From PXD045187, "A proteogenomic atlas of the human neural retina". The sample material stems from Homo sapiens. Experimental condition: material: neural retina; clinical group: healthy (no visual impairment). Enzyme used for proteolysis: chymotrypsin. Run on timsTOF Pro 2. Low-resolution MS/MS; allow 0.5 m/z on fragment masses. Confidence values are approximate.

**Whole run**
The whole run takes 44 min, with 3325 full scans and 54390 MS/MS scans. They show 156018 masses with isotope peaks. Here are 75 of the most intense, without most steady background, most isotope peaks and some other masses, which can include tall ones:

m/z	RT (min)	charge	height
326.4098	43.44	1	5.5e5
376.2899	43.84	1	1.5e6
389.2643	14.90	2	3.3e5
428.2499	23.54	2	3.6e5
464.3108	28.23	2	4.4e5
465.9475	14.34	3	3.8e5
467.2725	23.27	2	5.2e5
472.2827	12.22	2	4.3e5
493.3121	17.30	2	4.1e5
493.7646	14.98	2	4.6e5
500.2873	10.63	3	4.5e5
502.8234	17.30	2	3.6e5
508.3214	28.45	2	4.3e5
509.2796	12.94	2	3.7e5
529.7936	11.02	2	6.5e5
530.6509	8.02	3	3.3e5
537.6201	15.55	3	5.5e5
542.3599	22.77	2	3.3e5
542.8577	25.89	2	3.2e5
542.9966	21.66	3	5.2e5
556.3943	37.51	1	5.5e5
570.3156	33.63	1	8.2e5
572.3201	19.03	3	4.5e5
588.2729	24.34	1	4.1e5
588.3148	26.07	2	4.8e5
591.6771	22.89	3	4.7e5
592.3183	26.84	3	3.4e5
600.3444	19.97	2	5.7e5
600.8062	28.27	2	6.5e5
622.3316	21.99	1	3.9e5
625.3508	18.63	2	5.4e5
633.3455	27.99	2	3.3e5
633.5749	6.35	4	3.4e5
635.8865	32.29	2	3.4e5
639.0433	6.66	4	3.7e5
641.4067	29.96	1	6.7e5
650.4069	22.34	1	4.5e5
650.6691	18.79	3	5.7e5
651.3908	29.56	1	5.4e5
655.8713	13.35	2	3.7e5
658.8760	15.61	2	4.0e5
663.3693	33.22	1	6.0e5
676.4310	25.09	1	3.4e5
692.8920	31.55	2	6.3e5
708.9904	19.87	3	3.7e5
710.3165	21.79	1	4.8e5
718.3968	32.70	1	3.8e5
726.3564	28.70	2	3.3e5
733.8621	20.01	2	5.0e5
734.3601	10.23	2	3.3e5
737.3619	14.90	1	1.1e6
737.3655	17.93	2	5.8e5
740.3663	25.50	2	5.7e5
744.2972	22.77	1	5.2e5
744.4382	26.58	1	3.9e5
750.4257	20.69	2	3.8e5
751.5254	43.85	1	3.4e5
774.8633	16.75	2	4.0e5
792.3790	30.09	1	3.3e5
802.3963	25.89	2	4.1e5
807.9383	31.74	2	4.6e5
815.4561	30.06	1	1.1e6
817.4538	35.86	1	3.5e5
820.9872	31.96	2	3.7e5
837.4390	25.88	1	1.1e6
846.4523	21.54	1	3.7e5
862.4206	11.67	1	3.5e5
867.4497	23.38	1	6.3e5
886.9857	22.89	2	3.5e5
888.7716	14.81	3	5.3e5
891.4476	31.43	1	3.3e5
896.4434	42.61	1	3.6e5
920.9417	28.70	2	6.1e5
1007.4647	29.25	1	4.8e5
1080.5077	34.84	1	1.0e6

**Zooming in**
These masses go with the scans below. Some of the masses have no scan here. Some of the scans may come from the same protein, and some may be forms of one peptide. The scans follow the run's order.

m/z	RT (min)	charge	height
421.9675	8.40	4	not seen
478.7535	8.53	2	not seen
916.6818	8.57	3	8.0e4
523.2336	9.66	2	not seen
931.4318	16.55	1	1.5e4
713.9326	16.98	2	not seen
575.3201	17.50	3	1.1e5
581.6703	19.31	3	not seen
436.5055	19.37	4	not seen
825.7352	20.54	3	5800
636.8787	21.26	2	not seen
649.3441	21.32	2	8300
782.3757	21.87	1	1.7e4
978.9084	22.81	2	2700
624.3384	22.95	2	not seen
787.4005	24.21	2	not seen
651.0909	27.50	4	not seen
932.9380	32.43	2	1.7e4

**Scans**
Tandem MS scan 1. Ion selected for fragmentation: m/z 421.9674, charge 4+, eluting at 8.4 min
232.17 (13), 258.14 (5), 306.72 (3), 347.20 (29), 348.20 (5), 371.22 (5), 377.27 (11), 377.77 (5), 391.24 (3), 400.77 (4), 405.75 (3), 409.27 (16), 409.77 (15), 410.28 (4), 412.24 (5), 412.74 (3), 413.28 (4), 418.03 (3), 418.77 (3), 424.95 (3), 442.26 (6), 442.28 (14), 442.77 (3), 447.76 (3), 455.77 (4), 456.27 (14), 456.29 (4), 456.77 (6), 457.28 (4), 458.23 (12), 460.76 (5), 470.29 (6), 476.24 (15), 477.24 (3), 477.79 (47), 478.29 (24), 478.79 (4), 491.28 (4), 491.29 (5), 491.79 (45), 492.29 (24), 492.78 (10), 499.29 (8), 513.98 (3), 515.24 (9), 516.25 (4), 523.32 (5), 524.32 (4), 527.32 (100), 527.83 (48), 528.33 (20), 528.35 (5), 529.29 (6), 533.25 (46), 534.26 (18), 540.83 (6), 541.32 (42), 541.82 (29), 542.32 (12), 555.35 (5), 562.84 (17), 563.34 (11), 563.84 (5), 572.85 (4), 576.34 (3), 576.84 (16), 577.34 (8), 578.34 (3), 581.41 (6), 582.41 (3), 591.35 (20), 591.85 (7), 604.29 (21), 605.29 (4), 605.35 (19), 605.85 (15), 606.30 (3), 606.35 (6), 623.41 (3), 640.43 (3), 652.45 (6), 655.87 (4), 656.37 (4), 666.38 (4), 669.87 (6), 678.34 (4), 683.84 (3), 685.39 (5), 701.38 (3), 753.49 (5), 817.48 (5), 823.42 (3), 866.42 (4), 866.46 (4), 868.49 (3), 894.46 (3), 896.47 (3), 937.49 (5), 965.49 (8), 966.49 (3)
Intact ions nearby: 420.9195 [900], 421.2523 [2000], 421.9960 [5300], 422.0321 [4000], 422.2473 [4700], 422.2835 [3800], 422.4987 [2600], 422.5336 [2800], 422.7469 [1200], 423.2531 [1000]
Peak identities: 232.17 [y2 +GR]; 347.20 [y3 +D]; 476.24 [y4 +E]; 533.25 [y5 +G]; 604.29 [y6 +A]; 499.29 [b4]; 456.27 [b8^2]; 491.79 [b9^2 +A]; 541.32 [b10^2 +V]; 576.84 [b11^2 +A]; 458.23 [y4-H2O]; 515.24 [y5-H2O]; 685.39 [y7-H2O]; 527.83 [y11-H2O^2]; 666.38 [b6-H2O]; 965.49 [b9-NH3]; 477.24 [y4 iso1]; 534.26 [y5 iso1]; 966.49 [b9-NH3 iso1]
Rank 1: VNERNARAAVAGEDGR
How sure: 99%
Lower-ranked matches: -

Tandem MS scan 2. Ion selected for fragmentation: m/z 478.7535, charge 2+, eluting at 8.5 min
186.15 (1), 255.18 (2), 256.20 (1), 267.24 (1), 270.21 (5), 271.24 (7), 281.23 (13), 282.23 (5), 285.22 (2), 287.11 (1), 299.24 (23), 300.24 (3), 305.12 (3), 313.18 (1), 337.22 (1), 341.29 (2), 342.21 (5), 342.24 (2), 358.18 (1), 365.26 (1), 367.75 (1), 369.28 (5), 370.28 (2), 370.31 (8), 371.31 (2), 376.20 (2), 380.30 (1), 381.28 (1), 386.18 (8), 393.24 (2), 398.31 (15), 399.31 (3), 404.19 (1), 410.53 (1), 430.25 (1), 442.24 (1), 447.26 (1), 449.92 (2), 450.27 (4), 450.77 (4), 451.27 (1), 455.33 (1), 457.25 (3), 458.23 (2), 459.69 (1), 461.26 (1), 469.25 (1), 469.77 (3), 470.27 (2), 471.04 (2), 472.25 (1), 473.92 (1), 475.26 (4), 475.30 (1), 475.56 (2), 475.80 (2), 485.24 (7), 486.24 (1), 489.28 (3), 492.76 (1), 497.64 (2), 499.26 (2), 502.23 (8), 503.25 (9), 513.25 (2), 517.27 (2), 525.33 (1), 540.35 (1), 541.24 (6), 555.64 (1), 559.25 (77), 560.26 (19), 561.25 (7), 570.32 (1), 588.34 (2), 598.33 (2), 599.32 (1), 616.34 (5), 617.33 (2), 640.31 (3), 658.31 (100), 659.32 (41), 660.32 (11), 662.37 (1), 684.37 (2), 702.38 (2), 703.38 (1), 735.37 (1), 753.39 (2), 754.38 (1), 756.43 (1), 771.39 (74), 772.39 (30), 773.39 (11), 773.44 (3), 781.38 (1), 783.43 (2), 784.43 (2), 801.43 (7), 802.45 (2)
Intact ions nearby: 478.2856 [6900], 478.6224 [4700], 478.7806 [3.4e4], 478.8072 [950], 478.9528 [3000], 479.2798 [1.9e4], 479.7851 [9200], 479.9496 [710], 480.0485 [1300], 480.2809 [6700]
Peak identities: 342.21 [y3 +SVH]; 502.23 [y4 +C[Carbamidomethyl]]; 559.25 [y5 +G]; 658.31 [y6 +V]; 771.39 [y7 +I]; 386.18 [y7^2]; 450.27 [y8^2 +K]; 299.24 [b3 +GKI]; 398.31 [b4 +V]; 801.43 [b8]; 541.24 [y5-H2O]; 640.31 [y6-H2O]; 753.39 [y7-H2O]; 281.23 [b3-H2O]; 598.33 [b6-NH3]; 684.37 [b7-H2O]; 783.43 [b8-H2O]; 271.24 [a3]; 370.31 [a4]; 469.77 [precursor-H2O^2]; 399.31 [b4 iso1]; 560.26 [y5 iso1]; 599.32 [b6-NH3 iso1]; 659.32 [y6 iso1]; 754.38 [y7-H2O iso1]; 772.39 [y7 iso1]; 802.45 [b8 iso1]
Rank 1: GKIVGC[Carbamidomethyl]SVH
How sure: 99%
Lower-ranked matches: -

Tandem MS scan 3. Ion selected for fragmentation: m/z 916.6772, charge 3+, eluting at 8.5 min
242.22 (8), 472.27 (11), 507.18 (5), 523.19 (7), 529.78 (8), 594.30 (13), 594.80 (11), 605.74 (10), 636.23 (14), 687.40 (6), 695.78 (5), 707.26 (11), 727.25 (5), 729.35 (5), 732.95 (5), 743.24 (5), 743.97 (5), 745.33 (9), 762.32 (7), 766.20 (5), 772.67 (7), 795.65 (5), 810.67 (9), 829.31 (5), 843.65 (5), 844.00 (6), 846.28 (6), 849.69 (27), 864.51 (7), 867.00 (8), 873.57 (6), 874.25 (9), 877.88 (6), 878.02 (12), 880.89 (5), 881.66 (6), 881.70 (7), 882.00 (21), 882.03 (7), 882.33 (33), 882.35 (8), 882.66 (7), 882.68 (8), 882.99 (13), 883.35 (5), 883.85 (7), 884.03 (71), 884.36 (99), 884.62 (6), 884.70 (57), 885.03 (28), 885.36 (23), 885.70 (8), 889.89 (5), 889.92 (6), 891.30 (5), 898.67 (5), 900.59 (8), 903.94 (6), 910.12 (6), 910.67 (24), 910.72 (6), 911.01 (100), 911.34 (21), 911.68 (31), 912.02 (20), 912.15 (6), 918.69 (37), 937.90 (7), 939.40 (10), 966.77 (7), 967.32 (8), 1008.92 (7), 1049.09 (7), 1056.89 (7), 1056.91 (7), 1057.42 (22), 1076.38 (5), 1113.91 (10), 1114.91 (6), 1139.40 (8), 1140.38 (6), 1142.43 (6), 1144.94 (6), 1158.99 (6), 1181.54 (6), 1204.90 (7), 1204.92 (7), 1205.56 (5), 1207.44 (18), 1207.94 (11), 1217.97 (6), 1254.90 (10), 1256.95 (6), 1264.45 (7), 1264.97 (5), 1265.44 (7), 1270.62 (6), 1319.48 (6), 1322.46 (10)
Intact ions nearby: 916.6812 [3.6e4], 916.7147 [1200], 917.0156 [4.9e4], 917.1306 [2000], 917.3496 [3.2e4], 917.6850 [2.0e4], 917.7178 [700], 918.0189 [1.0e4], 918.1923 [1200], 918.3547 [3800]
Peak identities: 636.23 [y6]; 707.26 [y7 +A]; 874.25 [y8 +S[Phospho]]; 242.22 [b2 +IK]; 472.27 [b4 +DD]; 729.35 [b6 +EK]; 594.30 [b10^2]; 687.40 [b12^2 +GE]; 1057.42 [b18^2]; 1113.91 [b19^2 +N]; 1142.43 [b20^2 +G]; 1207.44 [b21^2 +E]; 1264.45 [b22^2 +D]; 1322.46 [b23^2 +D]; 882.00 [b23^3]; 891.30 [y9-H3PO4]; 1204.92 [y22-H3PO4^2]; 884.36 [precursor-H3PO4^3]
Rank 1: IKDDEKEAEEGEDDRDS[Phospho]ANGEDDS
How sure: 90%
Lower-ranked matches: -

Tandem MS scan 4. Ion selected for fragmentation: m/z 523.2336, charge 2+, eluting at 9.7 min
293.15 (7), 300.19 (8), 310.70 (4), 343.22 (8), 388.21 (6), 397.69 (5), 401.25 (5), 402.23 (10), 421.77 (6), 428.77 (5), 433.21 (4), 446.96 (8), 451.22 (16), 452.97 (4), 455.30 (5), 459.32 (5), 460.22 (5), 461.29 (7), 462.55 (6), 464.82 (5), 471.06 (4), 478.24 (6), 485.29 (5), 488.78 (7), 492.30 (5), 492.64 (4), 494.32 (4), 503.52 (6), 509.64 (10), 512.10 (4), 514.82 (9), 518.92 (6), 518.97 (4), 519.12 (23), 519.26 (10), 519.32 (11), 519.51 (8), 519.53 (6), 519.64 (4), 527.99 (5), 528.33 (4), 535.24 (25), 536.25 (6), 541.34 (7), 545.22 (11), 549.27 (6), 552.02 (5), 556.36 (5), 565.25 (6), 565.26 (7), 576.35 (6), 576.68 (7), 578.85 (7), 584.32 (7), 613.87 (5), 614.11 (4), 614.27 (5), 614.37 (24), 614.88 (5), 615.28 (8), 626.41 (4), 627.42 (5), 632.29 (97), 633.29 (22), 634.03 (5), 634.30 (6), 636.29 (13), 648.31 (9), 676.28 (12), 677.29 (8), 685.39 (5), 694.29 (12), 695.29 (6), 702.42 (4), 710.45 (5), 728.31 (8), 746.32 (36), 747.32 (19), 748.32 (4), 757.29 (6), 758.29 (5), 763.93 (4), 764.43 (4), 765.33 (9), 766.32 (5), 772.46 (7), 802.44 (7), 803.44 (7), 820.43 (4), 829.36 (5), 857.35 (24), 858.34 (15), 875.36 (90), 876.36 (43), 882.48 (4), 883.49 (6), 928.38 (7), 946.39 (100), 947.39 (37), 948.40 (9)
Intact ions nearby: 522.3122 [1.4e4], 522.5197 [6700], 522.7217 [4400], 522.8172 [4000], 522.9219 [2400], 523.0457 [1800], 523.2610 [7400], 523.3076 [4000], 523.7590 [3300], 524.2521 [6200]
Peak identities: 535.24 [y4]; 632.29 [y5 +P]; 746.32 [y6 +N]; 875.36 [y7 +E]; 946.39 [y8 +A]; 300.19 [b3 +VAE]; 648.31 [b6 +NPH]; 293.15 [y2-H2O]; 614.27 [y5-H2O]; 728.31 [y6-H2O]; 857.35 [y7-H2O]; 928.38 [y8-H2O]; 536.25 [y4 iso1]; 633.29 [y5 iso1]; 747.32 [y6 iso1]; 876.36 [y7 iso1]; 947.39 [y8 iso1]
Rank 1: VAENPHSEY
How sure: 99%
Lower-ranked matches: -

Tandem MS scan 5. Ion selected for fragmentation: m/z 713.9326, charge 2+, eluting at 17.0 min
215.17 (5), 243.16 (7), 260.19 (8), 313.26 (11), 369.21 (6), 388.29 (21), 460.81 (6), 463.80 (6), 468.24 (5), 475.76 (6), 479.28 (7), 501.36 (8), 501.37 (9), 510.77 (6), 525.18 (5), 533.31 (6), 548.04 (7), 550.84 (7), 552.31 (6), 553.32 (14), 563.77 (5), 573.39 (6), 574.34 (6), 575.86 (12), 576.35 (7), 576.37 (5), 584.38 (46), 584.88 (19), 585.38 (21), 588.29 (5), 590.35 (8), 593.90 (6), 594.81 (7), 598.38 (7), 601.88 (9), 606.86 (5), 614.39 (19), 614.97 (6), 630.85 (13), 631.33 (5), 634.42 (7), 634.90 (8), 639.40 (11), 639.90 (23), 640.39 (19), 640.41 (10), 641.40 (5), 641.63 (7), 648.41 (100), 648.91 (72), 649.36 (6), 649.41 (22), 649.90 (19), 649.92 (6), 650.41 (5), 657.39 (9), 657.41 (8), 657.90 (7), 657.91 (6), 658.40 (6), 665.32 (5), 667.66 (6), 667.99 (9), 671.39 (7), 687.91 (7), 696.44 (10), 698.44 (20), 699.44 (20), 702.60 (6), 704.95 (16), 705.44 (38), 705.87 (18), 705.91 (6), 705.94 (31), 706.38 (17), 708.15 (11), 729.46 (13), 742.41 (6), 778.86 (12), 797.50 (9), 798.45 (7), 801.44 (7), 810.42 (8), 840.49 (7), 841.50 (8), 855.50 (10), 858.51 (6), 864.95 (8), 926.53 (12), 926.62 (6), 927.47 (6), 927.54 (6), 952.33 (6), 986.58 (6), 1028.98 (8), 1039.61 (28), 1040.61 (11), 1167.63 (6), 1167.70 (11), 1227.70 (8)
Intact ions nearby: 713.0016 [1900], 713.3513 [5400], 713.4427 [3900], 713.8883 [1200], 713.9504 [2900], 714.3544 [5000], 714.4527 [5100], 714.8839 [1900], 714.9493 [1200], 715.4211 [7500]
Peak identities: 260.19 [y2 +QL]; 388.29 [y3 +K]; 501.37 [y4 +I]; 729.46 [y6 +VE]; 986.58 [y8 +EK]; 1227.70 [y10 +LQ]; 614.39 [y10^2]; 313.26 [b3 +KAL]; 698.44 [b6 +QEK]; 797.50 [b7 +V]; 926.53 [b8 +E]; 1039.61 [b9 +I]; 1167.70 [b10 +K]; 584.38 [b10^2]; 648.41 [b11^2 +Q]; 243.16 [y2-NH3]; 840.49 [y7-NH3]; 552.31 [b5-H2O]; 553.32 [b5-NH3]; 704.95 [precursor-H2O^2]; 1040.61 [b9 iso1]
Rank 1: KALQEKVEIKQL
How sure: 99%
Lower-ranked matches: -

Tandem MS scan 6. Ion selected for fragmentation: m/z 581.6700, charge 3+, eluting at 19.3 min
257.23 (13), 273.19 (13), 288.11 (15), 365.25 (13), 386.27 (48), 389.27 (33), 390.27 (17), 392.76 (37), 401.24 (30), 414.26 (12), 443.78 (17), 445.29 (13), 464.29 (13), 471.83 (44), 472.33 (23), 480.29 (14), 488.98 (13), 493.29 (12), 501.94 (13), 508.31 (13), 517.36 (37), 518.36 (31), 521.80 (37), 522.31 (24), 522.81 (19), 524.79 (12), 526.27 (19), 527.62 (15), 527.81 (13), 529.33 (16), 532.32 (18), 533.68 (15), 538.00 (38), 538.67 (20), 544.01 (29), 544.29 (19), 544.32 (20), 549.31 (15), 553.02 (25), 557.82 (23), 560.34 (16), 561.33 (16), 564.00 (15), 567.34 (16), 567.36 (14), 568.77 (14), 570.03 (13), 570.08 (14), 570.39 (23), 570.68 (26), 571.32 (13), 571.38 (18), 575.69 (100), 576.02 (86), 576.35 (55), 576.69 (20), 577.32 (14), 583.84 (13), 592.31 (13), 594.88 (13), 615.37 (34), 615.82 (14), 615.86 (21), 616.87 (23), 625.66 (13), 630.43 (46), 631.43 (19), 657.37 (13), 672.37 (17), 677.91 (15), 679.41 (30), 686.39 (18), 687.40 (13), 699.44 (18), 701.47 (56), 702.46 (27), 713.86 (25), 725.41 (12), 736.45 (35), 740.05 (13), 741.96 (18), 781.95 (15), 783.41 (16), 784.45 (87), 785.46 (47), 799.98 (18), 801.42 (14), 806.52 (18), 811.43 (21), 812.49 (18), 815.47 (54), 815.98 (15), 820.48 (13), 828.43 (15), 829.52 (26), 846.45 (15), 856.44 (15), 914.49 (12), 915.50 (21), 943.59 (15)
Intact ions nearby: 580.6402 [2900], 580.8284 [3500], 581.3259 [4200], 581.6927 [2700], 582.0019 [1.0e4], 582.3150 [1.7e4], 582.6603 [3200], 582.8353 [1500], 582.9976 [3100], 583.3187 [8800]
Peak identities: 389.27 [y3 +KEL]; 517.36 [y4 +K]; 630.43 [y5 +I]; 701.47 [y6 +A]; 829.52 [y7 +Q]; 471.83 [y8^2 +L]; 529.33 [y9^2 +D]; 615.37 [y11^2 +GD]; 679.41 [y12^2 +K]; 799.98 [y14^2 +KL]; 273.19 [b3 +SGK]; 386.27 [b4 +L]; 686.39 [b7 +KGD]; 801.42 [b8 +D]; 401.24 [b8^2]; 914.49 [b9 +L]; 521.80 [b10^2 +Q]; 677.91 [b13^2 +AIK]; 741.96 [b14^2 +K]; 806.52 [b15^2 +E]; 538.00 [b15^3]; 575.69 [precursor-H2O^3]; 631.43 [y5 iso1]; 702.46 [y6 iso1]
Rank 1: SGKLKGDDLQAIKKEL
How sure: 99%
Lower-ranked matches: -

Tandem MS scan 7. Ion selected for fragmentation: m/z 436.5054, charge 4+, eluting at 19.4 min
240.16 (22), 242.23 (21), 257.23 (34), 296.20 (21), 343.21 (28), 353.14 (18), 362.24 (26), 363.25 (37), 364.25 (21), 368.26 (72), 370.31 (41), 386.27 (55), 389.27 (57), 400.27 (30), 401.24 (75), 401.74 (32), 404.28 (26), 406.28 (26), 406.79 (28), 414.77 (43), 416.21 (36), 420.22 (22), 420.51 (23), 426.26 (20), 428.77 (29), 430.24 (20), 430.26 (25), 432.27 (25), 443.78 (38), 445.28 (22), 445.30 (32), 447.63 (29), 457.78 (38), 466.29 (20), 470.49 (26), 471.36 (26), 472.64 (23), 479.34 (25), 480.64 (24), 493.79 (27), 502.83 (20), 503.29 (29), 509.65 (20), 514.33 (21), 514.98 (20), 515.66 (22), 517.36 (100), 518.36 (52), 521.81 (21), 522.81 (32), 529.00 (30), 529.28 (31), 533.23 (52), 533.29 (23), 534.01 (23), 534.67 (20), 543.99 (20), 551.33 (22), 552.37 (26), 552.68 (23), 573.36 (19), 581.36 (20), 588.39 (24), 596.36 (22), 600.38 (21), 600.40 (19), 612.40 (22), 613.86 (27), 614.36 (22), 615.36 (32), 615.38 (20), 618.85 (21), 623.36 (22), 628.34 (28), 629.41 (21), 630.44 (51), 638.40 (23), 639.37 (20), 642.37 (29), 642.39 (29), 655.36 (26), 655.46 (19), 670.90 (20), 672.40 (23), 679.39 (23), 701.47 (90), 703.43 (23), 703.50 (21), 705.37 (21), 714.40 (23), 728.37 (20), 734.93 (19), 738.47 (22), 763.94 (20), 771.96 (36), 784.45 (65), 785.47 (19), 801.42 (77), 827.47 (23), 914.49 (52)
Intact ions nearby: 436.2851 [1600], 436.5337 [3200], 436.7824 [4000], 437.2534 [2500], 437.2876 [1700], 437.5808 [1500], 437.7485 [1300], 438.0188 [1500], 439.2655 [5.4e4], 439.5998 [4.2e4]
The same neutral mass as scan 6, at another charge and at about the same time. Recurring here: that scan's b10^2, y3, y4, y5, y6, y9^2, y11^2 and y12^2.
Peak identities: 389.27 [y3 +KEL]; 517.36 [y4 +K]; 630.44 [y5 +I]; 701.47 [y6 +A]; 529.28 [y9^2 +DLQ]; 615.36 [y11^2 +GD]; 679.39 [y12^2 +K]; 386.27 [b4]; 514.33 [b5 +K]; 801.42 [b8 +GDD]; 401.24 [b8^2]; 914.49 [b9 +L]; 457.78 [b9^2]; 521.81 [b10^2 +Q]; 613.86 [b12^2 +AI]; 612.40 [y5-H2O]; 368.26 [b4-H2O]
Rank 1: SGKLKGDDLQAIKKEL
How sure: 99%
Lower-ranked matches: -

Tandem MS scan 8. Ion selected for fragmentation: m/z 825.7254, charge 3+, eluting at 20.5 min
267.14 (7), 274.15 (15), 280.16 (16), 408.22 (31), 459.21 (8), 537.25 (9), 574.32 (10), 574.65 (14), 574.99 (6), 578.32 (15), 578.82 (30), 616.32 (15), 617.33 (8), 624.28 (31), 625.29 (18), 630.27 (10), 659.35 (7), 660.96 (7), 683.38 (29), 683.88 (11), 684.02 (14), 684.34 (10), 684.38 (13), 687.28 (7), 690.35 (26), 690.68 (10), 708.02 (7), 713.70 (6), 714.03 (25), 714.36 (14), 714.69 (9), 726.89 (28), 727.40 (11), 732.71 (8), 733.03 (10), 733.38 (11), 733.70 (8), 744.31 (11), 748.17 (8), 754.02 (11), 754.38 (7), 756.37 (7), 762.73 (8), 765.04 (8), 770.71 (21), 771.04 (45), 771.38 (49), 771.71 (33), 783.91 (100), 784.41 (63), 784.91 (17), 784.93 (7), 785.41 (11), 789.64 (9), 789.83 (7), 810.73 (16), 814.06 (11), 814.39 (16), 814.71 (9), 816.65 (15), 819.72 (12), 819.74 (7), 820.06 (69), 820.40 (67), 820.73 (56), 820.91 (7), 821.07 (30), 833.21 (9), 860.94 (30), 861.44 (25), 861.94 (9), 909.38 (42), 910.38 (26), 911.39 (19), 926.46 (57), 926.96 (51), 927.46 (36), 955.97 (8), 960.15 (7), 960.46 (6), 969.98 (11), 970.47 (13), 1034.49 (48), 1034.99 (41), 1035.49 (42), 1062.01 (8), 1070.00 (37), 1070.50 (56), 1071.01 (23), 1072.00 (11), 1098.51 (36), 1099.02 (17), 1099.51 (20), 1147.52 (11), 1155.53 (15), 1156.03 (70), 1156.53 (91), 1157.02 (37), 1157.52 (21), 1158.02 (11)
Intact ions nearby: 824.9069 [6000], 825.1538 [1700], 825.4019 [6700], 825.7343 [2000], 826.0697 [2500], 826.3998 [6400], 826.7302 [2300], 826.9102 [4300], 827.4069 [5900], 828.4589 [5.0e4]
Peak identities: 280.16 [y2 +NF]; 408.22 [y4 +AG]; 537.25 [y5 +E]; 624.28 [y6 +S]; 909.38 [y9 +PGM]; 616.32 [b6]; 578.32 [b12^2]; 683.38 [b14^2 +PI]; 726.89 [b15^2 +S]; 783.91 [b16^2 +N]; 860.94 [b18^2 +PG]; 926.46 [b19^2 +M]; 969.98 [b20^2 +S]; 1034.49 [b21^2 +E]; 1070.50 [b22^2 +A]; 1098.51 [b23^2 +G]; 1156.03 [b24^2 +N]; 771.04 [b24^3]; 820.06 [precursor-H2O^3]; 910.38 [y9 iso1]
Rank 1: SKANSQPSAGRAPISNPGMSEAGNF
How sure: 99%
Lower-ranked matches: -

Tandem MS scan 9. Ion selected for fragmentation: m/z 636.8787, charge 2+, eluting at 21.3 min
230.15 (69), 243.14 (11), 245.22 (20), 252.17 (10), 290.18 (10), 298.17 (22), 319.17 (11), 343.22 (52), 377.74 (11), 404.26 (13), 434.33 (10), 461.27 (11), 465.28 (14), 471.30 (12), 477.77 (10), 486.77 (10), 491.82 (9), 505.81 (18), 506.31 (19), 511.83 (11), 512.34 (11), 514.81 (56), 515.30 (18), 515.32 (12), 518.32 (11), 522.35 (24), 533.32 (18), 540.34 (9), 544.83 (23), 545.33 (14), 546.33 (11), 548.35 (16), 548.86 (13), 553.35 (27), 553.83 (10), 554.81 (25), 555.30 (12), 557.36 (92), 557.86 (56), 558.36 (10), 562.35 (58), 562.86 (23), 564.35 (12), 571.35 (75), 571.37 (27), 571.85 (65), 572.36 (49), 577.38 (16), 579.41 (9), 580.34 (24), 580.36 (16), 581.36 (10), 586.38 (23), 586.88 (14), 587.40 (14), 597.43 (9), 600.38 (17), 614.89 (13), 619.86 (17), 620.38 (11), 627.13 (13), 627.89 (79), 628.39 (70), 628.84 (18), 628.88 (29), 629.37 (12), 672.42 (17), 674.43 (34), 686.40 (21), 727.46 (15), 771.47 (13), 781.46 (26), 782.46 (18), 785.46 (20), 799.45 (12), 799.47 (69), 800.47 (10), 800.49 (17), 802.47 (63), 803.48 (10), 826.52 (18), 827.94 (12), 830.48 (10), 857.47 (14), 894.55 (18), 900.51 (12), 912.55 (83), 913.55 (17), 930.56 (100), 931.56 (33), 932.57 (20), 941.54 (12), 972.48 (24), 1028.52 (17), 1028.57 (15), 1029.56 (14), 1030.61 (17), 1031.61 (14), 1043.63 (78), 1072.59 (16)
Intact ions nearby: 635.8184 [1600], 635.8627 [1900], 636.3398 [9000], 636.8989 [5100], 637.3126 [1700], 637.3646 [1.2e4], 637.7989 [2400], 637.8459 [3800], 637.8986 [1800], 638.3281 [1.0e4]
Peak identities: 245.22 [y2 +LL]; 546.33 [y5 +VDS]; 674.43 [y6 +K]; 802.47 [y7 +Q]; 930.56 [y8 +K]; 1043.63 [y9 +I]; 230.15 [b2 +TQ]; 343.22 [b3 +I]; 471.30 [b4 +K]; 727.46 [b6 +QK]; 826.52 [b7 +V]; 941.54 [b8 +D]; 1028.52 [b9 +S]; 514.81 [b9^2]; 785.46 [y7-NH3]; 571.35 [b10^2 or a5]; 627.89 [precursor-H2O^2]; 803.48 [y7 iso1]; 931.56 [y8 iso1]
Rank 1: TQIKQKVDSLL
How sure: 99%
Lower-ranked matches: -

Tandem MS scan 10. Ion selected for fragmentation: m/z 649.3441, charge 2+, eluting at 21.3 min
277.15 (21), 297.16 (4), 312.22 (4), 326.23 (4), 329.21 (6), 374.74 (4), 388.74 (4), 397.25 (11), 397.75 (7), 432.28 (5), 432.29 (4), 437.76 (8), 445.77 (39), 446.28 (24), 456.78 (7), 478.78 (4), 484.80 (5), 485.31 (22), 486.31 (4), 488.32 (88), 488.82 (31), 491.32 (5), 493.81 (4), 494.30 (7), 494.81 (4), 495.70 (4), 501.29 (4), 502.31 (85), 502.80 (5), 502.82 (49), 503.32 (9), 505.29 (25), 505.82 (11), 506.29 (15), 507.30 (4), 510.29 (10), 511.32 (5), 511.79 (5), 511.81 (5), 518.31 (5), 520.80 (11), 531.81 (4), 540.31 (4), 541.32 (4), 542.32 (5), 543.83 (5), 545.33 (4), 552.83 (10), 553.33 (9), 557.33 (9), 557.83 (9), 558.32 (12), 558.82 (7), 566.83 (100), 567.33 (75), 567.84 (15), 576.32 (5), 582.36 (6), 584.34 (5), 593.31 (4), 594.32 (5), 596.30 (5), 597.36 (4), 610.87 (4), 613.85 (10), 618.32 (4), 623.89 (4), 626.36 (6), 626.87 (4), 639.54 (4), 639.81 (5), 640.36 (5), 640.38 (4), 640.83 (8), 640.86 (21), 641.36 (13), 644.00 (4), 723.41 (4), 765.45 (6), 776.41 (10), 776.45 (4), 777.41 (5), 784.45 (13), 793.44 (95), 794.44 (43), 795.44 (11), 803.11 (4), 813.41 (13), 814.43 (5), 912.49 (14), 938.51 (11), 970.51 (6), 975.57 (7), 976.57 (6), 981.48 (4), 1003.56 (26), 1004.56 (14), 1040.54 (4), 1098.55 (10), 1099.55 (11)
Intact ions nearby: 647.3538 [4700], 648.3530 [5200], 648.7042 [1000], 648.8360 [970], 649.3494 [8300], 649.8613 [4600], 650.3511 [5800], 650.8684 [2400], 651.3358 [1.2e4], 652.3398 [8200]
Peak identities: 505.29 [y4]; 813.41 [y7 +PPN]; 1098.55 [y9 +ER]; 613.85 [y10^2 +K]; 329.21 [b3 +AKE]; 485.31 [b4 +R]; 582.36 [b5 +P]; 793.44 [b7 +PN]; 397.25 [b7^2]; 445.77 [b8^2 +P]; 1003.56 [b9 +I]; 502.31 [b9^2]; 566.83 [b10^2 +E]; 277.15 [y2-H2O]; 312.22 [b3-NH3]; 776.41 [b7-NH3]; 765.45 [a7]; 975.57 [a9]; 486.31 [b4 iso1]; 794.44 [b7 iso1]; 814.43 [y7 iso1]; 1004.56 [b9 iso1]
Rank 1: AKERPPNPIEF
How sure: 99%
Lower-ranked matches: -

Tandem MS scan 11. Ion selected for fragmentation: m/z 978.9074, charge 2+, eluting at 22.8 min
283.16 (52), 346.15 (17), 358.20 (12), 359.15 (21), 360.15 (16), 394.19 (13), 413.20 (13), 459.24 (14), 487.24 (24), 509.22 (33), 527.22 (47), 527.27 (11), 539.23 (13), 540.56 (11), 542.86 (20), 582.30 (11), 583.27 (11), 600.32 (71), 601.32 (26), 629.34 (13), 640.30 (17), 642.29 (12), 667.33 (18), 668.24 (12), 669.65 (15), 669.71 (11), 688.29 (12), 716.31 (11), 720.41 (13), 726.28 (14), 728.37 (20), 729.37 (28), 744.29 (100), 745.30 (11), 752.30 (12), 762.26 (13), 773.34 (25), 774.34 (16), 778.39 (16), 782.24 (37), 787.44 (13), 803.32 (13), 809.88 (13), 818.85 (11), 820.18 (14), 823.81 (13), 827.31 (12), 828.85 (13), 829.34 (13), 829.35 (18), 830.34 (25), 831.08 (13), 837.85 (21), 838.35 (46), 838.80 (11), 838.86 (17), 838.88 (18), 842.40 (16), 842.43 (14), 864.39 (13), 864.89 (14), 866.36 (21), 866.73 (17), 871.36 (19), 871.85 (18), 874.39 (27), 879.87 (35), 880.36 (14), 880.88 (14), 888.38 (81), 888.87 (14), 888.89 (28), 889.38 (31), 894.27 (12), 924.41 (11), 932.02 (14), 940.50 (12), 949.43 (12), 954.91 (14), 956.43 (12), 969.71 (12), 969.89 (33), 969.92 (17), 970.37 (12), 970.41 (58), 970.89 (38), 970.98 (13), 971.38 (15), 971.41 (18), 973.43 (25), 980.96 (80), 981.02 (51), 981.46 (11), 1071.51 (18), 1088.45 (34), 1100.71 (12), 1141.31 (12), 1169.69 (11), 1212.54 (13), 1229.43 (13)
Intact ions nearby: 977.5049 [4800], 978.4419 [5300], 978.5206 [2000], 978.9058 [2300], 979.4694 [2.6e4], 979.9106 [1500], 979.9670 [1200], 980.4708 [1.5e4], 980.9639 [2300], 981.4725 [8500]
Peak identities: 283.16 [y2 +TY]; 527.22 [y4 +DE]; 640.30 [y5 +I]; 1229.43 [y10]; 864.39 [y14^2]; 358.20 [b4]; 487.24 [b5 +E]; 600.32 [b6 +I]; 728.37 [b7 +Q]; 842.40 [b8 +N]; 973.43 [b9 +M]; 1088.45 [b10 +D]; 888.38 [b16^2]; 394.19 [y3-H2O]; 509.22 [y4-H2O]; 582.30 [b6-H2O]; 583.27 [b6-NH3]; 956.43 [b9-NH3]; 1071.51 [b10-NH3]; 459.24 [a5]; 969.89 [precursor-H2O^2]; 970.89 [precursor-NH3^2]; 601.32 [b6 iso1]
Rank 1: GGDKEIQNMDDNIDETY
How sure: 99%
Lower-ranked matches: -

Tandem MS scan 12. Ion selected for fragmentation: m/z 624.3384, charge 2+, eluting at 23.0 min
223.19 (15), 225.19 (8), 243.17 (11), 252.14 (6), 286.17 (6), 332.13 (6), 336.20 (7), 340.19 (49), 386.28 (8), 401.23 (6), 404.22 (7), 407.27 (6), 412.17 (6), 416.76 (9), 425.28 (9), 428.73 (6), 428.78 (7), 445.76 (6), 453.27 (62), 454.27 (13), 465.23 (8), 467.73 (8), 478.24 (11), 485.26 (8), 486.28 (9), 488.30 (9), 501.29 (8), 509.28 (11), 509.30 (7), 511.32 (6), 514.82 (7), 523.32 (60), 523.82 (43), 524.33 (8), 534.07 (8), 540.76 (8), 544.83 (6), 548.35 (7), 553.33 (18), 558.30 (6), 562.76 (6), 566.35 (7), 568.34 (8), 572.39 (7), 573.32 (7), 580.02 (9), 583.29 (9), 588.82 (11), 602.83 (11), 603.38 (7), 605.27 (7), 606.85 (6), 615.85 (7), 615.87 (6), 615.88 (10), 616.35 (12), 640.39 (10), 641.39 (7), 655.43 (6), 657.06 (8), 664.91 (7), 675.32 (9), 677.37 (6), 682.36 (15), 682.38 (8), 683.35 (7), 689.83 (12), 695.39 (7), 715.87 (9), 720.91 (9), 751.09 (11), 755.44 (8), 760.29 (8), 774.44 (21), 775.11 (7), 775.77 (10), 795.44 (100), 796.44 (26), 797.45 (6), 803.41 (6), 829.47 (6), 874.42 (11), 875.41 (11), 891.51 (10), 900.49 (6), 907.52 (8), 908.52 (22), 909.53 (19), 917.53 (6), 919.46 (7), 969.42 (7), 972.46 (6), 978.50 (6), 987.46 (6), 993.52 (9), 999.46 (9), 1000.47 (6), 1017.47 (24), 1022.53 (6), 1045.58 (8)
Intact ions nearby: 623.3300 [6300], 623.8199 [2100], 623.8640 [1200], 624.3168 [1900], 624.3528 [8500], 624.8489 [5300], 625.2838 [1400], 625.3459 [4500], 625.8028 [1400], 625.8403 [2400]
Peak identities: 454.27 [y4]; 553.33 [y5 +V]; 682.36 [y6 +E]; 795.44 [y7 +L]; 908.52 [y8 +I]; 1045.58 [y9 +H]; 523.32 [y9^2]; 340.19 [b3 +TTH]; 453.27 [b4 +I]; 566.35 [b5 +L]; 695.39 [b6 +E]; 907.52 [b8 +VI]; 891.51 [y8-NH3]; 548.35 [b5-H2O]; 677.37 [b6-H2O]; 425.28 [a4]; 796.44 [y7 iso1]
Rank 1: TTHILEVINAH
How sure: 99%
Lower-ranked matches: -

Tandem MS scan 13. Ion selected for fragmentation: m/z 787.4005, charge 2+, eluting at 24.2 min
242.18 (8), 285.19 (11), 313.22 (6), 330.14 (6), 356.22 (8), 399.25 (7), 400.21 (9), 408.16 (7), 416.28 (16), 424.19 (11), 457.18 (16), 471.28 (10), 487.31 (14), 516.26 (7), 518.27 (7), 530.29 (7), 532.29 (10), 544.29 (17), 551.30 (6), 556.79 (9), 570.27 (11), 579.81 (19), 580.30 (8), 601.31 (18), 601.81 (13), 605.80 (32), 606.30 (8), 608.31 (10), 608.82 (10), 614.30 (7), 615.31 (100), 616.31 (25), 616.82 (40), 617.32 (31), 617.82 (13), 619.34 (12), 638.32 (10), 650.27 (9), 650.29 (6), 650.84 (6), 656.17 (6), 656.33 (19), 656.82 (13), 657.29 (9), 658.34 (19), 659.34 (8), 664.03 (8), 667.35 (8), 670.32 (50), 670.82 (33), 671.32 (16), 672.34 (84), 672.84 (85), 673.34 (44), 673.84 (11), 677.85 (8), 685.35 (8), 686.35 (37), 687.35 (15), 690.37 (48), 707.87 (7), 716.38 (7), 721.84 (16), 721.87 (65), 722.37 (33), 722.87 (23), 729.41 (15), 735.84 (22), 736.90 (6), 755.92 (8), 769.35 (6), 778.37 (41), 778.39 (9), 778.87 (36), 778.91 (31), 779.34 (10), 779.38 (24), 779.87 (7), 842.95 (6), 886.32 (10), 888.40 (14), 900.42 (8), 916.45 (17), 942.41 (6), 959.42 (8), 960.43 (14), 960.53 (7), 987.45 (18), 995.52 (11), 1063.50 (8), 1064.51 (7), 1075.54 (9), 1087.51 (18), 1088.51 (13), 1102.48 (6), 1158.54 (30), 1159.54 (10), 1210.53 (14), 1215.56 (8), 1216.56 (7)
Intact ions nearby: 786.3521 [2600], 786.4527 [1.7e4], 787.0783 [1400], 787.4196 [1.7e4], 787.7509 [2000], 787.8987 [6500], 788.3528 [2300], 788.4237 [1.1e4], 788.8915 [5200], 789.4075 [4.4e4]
Peak identities: 416.28 [y4]; 487.31 [y5 +A]; 960.43 [y9]; 1075.54 [y10 +D]; 716.38 [y14^2]; 242.18 [b3 +AAV]; 313.22 [b4 +A]; 614.30 [b7 +GED]; 1087.51 [b11]; 1158.54 [b12 +A]; 1215.56 [b13 +G]; 672.34 [b14^2 +Q]; 721.87 [b15^2 +V]; 399.25 [y4-NH3]; 729.41 [y7-H2O]; 285.19 [a4]; 471.28 [a6]; 778.37 [precursor-H2O^2]; 1088.51 [b11 iso1]; 1159.54 [b12 iso1]; 1216.56 [b13 iso1]
Rank 1: AAVAGEDGRM[Oxidation]IAGQVL
How sure: 99%
Lower-ranked matches: -

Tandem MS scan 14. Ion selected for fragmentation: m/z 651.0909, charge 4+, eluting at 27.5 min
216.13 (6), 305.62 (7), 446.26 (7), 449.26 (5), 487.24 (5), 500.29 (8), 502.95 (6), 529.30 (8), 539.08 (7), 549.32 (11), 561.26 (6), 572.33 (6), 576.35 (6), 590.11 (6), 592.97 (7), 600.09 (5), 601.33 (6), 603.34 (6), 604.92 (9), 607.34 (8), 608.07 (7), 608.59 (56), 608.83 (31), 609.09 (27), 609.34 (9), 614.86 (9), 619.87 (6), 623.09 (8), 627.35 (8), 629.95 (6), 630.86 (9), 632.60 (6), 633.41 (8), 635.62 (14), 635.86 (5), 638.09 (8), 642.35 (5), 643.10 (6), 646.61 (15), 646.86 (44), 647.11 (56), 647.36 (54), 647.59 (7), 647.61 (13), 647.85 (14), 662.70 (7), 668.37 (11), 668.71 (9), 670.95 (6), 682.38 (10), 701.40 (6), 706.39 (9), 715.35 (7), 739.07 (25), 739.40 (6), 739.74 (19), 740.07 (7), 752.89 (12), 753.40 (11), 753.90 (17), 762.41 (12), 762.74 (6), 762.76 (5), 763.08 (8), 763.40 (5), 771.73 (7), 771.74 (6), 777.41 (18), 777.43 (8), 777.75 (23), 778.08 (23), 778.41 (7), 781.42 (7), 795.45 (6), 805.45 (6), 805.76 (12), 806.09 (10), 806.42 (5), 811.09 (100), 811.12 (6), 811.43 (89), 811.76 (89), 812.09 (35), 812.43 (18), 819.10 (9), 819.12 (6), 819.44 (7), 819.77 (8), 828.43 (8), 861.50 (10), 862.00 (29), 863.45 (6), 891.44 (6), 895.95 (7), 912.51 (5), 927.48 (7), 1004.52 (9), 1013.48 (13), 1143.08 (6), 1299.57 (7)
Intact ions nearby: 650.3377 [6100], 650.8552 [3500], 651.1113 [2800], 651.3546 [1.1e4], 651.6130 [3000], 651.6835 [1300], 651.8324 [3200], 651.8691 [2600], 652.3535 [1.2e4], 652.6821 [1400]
Peak identities: 449.26 [y4]; 706.39 [y6 +EK]; 777.41 [y7 +A]; 891.44 [y8 +N]; 1004.52 [y9 +I]; 752.89 [y13^2]; 668.37 [y17^3]; 739.07 [y19^3 +NV]; 811.09 [y21^3 +TD]; 549.32 [b10^2]; 670.95 [b12^2 +EN]; 609.09 [b16^3]; 1013.48 [b18^2 +AE]; 604.92 [b11-H2O^2]; 646.86 [precursor-H2O^4]
Rank 1: GLTDNVERIVENEKINAEKSSKQ
How sure: 99%
Lower-ranked matches: -

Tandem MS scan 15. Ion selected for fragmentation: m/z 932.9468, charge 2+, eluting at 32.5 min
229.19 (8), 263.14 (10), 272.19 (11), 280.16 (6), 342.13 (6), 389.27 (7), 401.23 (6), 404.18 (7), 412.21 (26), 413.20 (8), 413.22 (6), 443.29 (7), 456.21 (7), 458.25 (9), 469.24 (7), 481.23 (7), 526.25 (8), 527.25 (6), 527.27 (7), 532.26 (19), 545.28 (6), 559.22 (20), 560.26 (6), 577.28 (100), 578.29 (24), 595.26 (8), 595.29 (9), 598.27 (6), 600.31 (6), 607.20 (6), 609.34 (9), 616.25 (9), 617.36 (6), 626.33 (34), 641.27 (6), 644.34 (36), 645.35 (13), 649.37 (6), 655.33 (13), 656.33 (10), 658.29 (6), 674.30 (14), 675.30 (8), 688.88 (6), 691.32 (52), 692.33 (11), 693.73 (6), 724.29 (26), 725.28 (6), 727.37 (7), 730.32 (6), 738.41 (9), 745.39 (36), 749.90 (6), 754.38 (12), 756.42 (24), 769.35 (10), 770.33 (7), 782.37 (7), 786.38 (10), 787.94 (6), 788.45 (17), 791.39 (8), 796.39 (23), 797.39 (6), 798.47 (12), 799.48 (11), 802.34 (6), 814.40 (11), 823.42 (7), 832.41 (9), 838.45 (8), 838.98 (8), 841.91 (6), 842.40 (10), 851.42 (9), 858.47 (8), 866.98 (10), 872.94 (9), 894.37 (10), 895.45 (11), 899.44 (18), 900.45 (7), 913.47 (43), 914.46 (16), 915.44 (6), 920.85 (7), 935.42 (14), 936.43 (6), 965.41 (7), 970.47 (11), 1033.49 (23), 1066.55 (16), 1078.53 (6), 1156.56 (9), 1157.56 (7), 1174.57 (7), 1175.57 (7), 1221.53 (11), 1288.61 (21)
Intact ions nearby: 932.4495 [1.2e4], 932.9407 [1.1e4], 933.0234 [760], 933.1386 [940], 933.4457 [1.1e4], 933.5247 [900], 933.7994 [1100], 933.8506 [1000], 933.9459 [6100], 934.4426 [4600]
Peak identities: 280.16 [y2 +NF]; 577.28 [y5 +PAE]; 691.32 [y6 +N]; 1033.49 [y10]; 1221.53 [y12 +TS]; 272.19 [b3 +SLA]; 401.23 [b4 +E]; 458.25 [b5 +G]; 545.28 [b6 +S]; 644.34 [b7 +V]; 745.39 [b8 +T]; 832.41 [b9 +S]; 1174.57 [b13]; 1288.61 [b14 +N]; 263.14 [y2-NH3]; 559.22 [y5-H2O]; 674.30 [y6-NH3]; 626.33 [b7-H2O]; 727.37 [b8-H2O]; 814.40 [b9-H2O]; 913.47 [b10-H2O]; 970.47 [b11-H2O]; 1156.56 [b13-H2O]; 616.25 [a7]; 578.29 [y5 iso1]; 645.35 [b7 iso1]; 675.30 [y6-NH3 iso1]; 692.33 [y6 iso1]; 914.46 [b10-H2O iso1]; 1157.56 [b13-H2O iso1]
Rank 1: SLAEGSVTSVGSVNPAENF
How sure: 99%
Lower-ranked matches: -

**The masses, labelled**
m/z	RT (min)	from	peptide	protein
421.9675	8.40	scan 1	VNERNARAAVAGEDGR	HNRNPC
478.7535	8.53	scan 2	GKIVGC[Carbamidomethyl]SVH	HNRNPC (or a close relative)
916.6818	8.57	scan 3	IKDDEKEAEEGEDDRDS[Phospho]ANGEDDS	HNRNPC
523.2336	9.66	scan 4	VAENPHSEY	DPY30
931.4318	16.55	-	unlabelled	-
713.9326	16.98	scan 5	KALQEKVEIKQL	XRCC5
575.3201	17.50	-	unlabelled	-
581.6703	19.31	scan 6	SGKLKGDDLQAIKKEL	HNRNPC
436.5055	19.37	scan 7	SGKLKGDDLQAIKKEL	HNRNPC
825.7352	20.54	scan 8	SKANSQPSAGRAPISNPGMSEAGNF	RPA2
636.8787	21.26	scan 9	TQIKQKVDSLL	HNRNPC (or a close relative)
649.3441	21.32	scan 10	AKERPPNPIEF	DPY30
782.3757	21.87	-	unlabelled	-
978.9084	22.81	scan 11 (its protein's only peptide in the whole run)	GGDKEIQNMDDNIDETY	SNRNP200 (rests on one peptide)
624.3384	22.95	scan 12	TTHILEVINAH	RPA2
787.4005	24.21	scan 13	AAVAGEDGRM[Oxidation]IAGQVL	HNRNPC
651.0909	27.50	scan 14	GLTDNVERIVENEKINAEKSSKQ	DPY30
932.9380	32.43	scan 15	SLAEGSVTSVGSVNPAENF	XRCC5

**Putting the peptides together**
- Scans 1, 2, 3, 6, 7, 9 and 13: 6 peptides of Heterogeneous nuclear ribonucleoproteins C1/C2 (HNRNPC, P07910). These scans cover residues 41-49, 58-80, 185-211 and 283-306 of its 306 residues. 2 of the peptides could also come from a close relative.
- Scans 4, 10 and 14: 3 peptides of Protein dpy-30 homolog (DPY30, Q9C005). These scans cover residues 13-44 and 73-83 of its 99 residues.
- Scans 5 and 15: 2 peptides of X-ray repair cross-complementing protein 5 (XRCC5, P13010). These scans cover residues 580-598 and 660-671 of its 732 residues.
- Scans 8 and 12: 2 peptides of Replication protein A 32 kDa subunit (RPA2, P15927). These scans cover residues 156-166 and 170-194 of its 270 residues.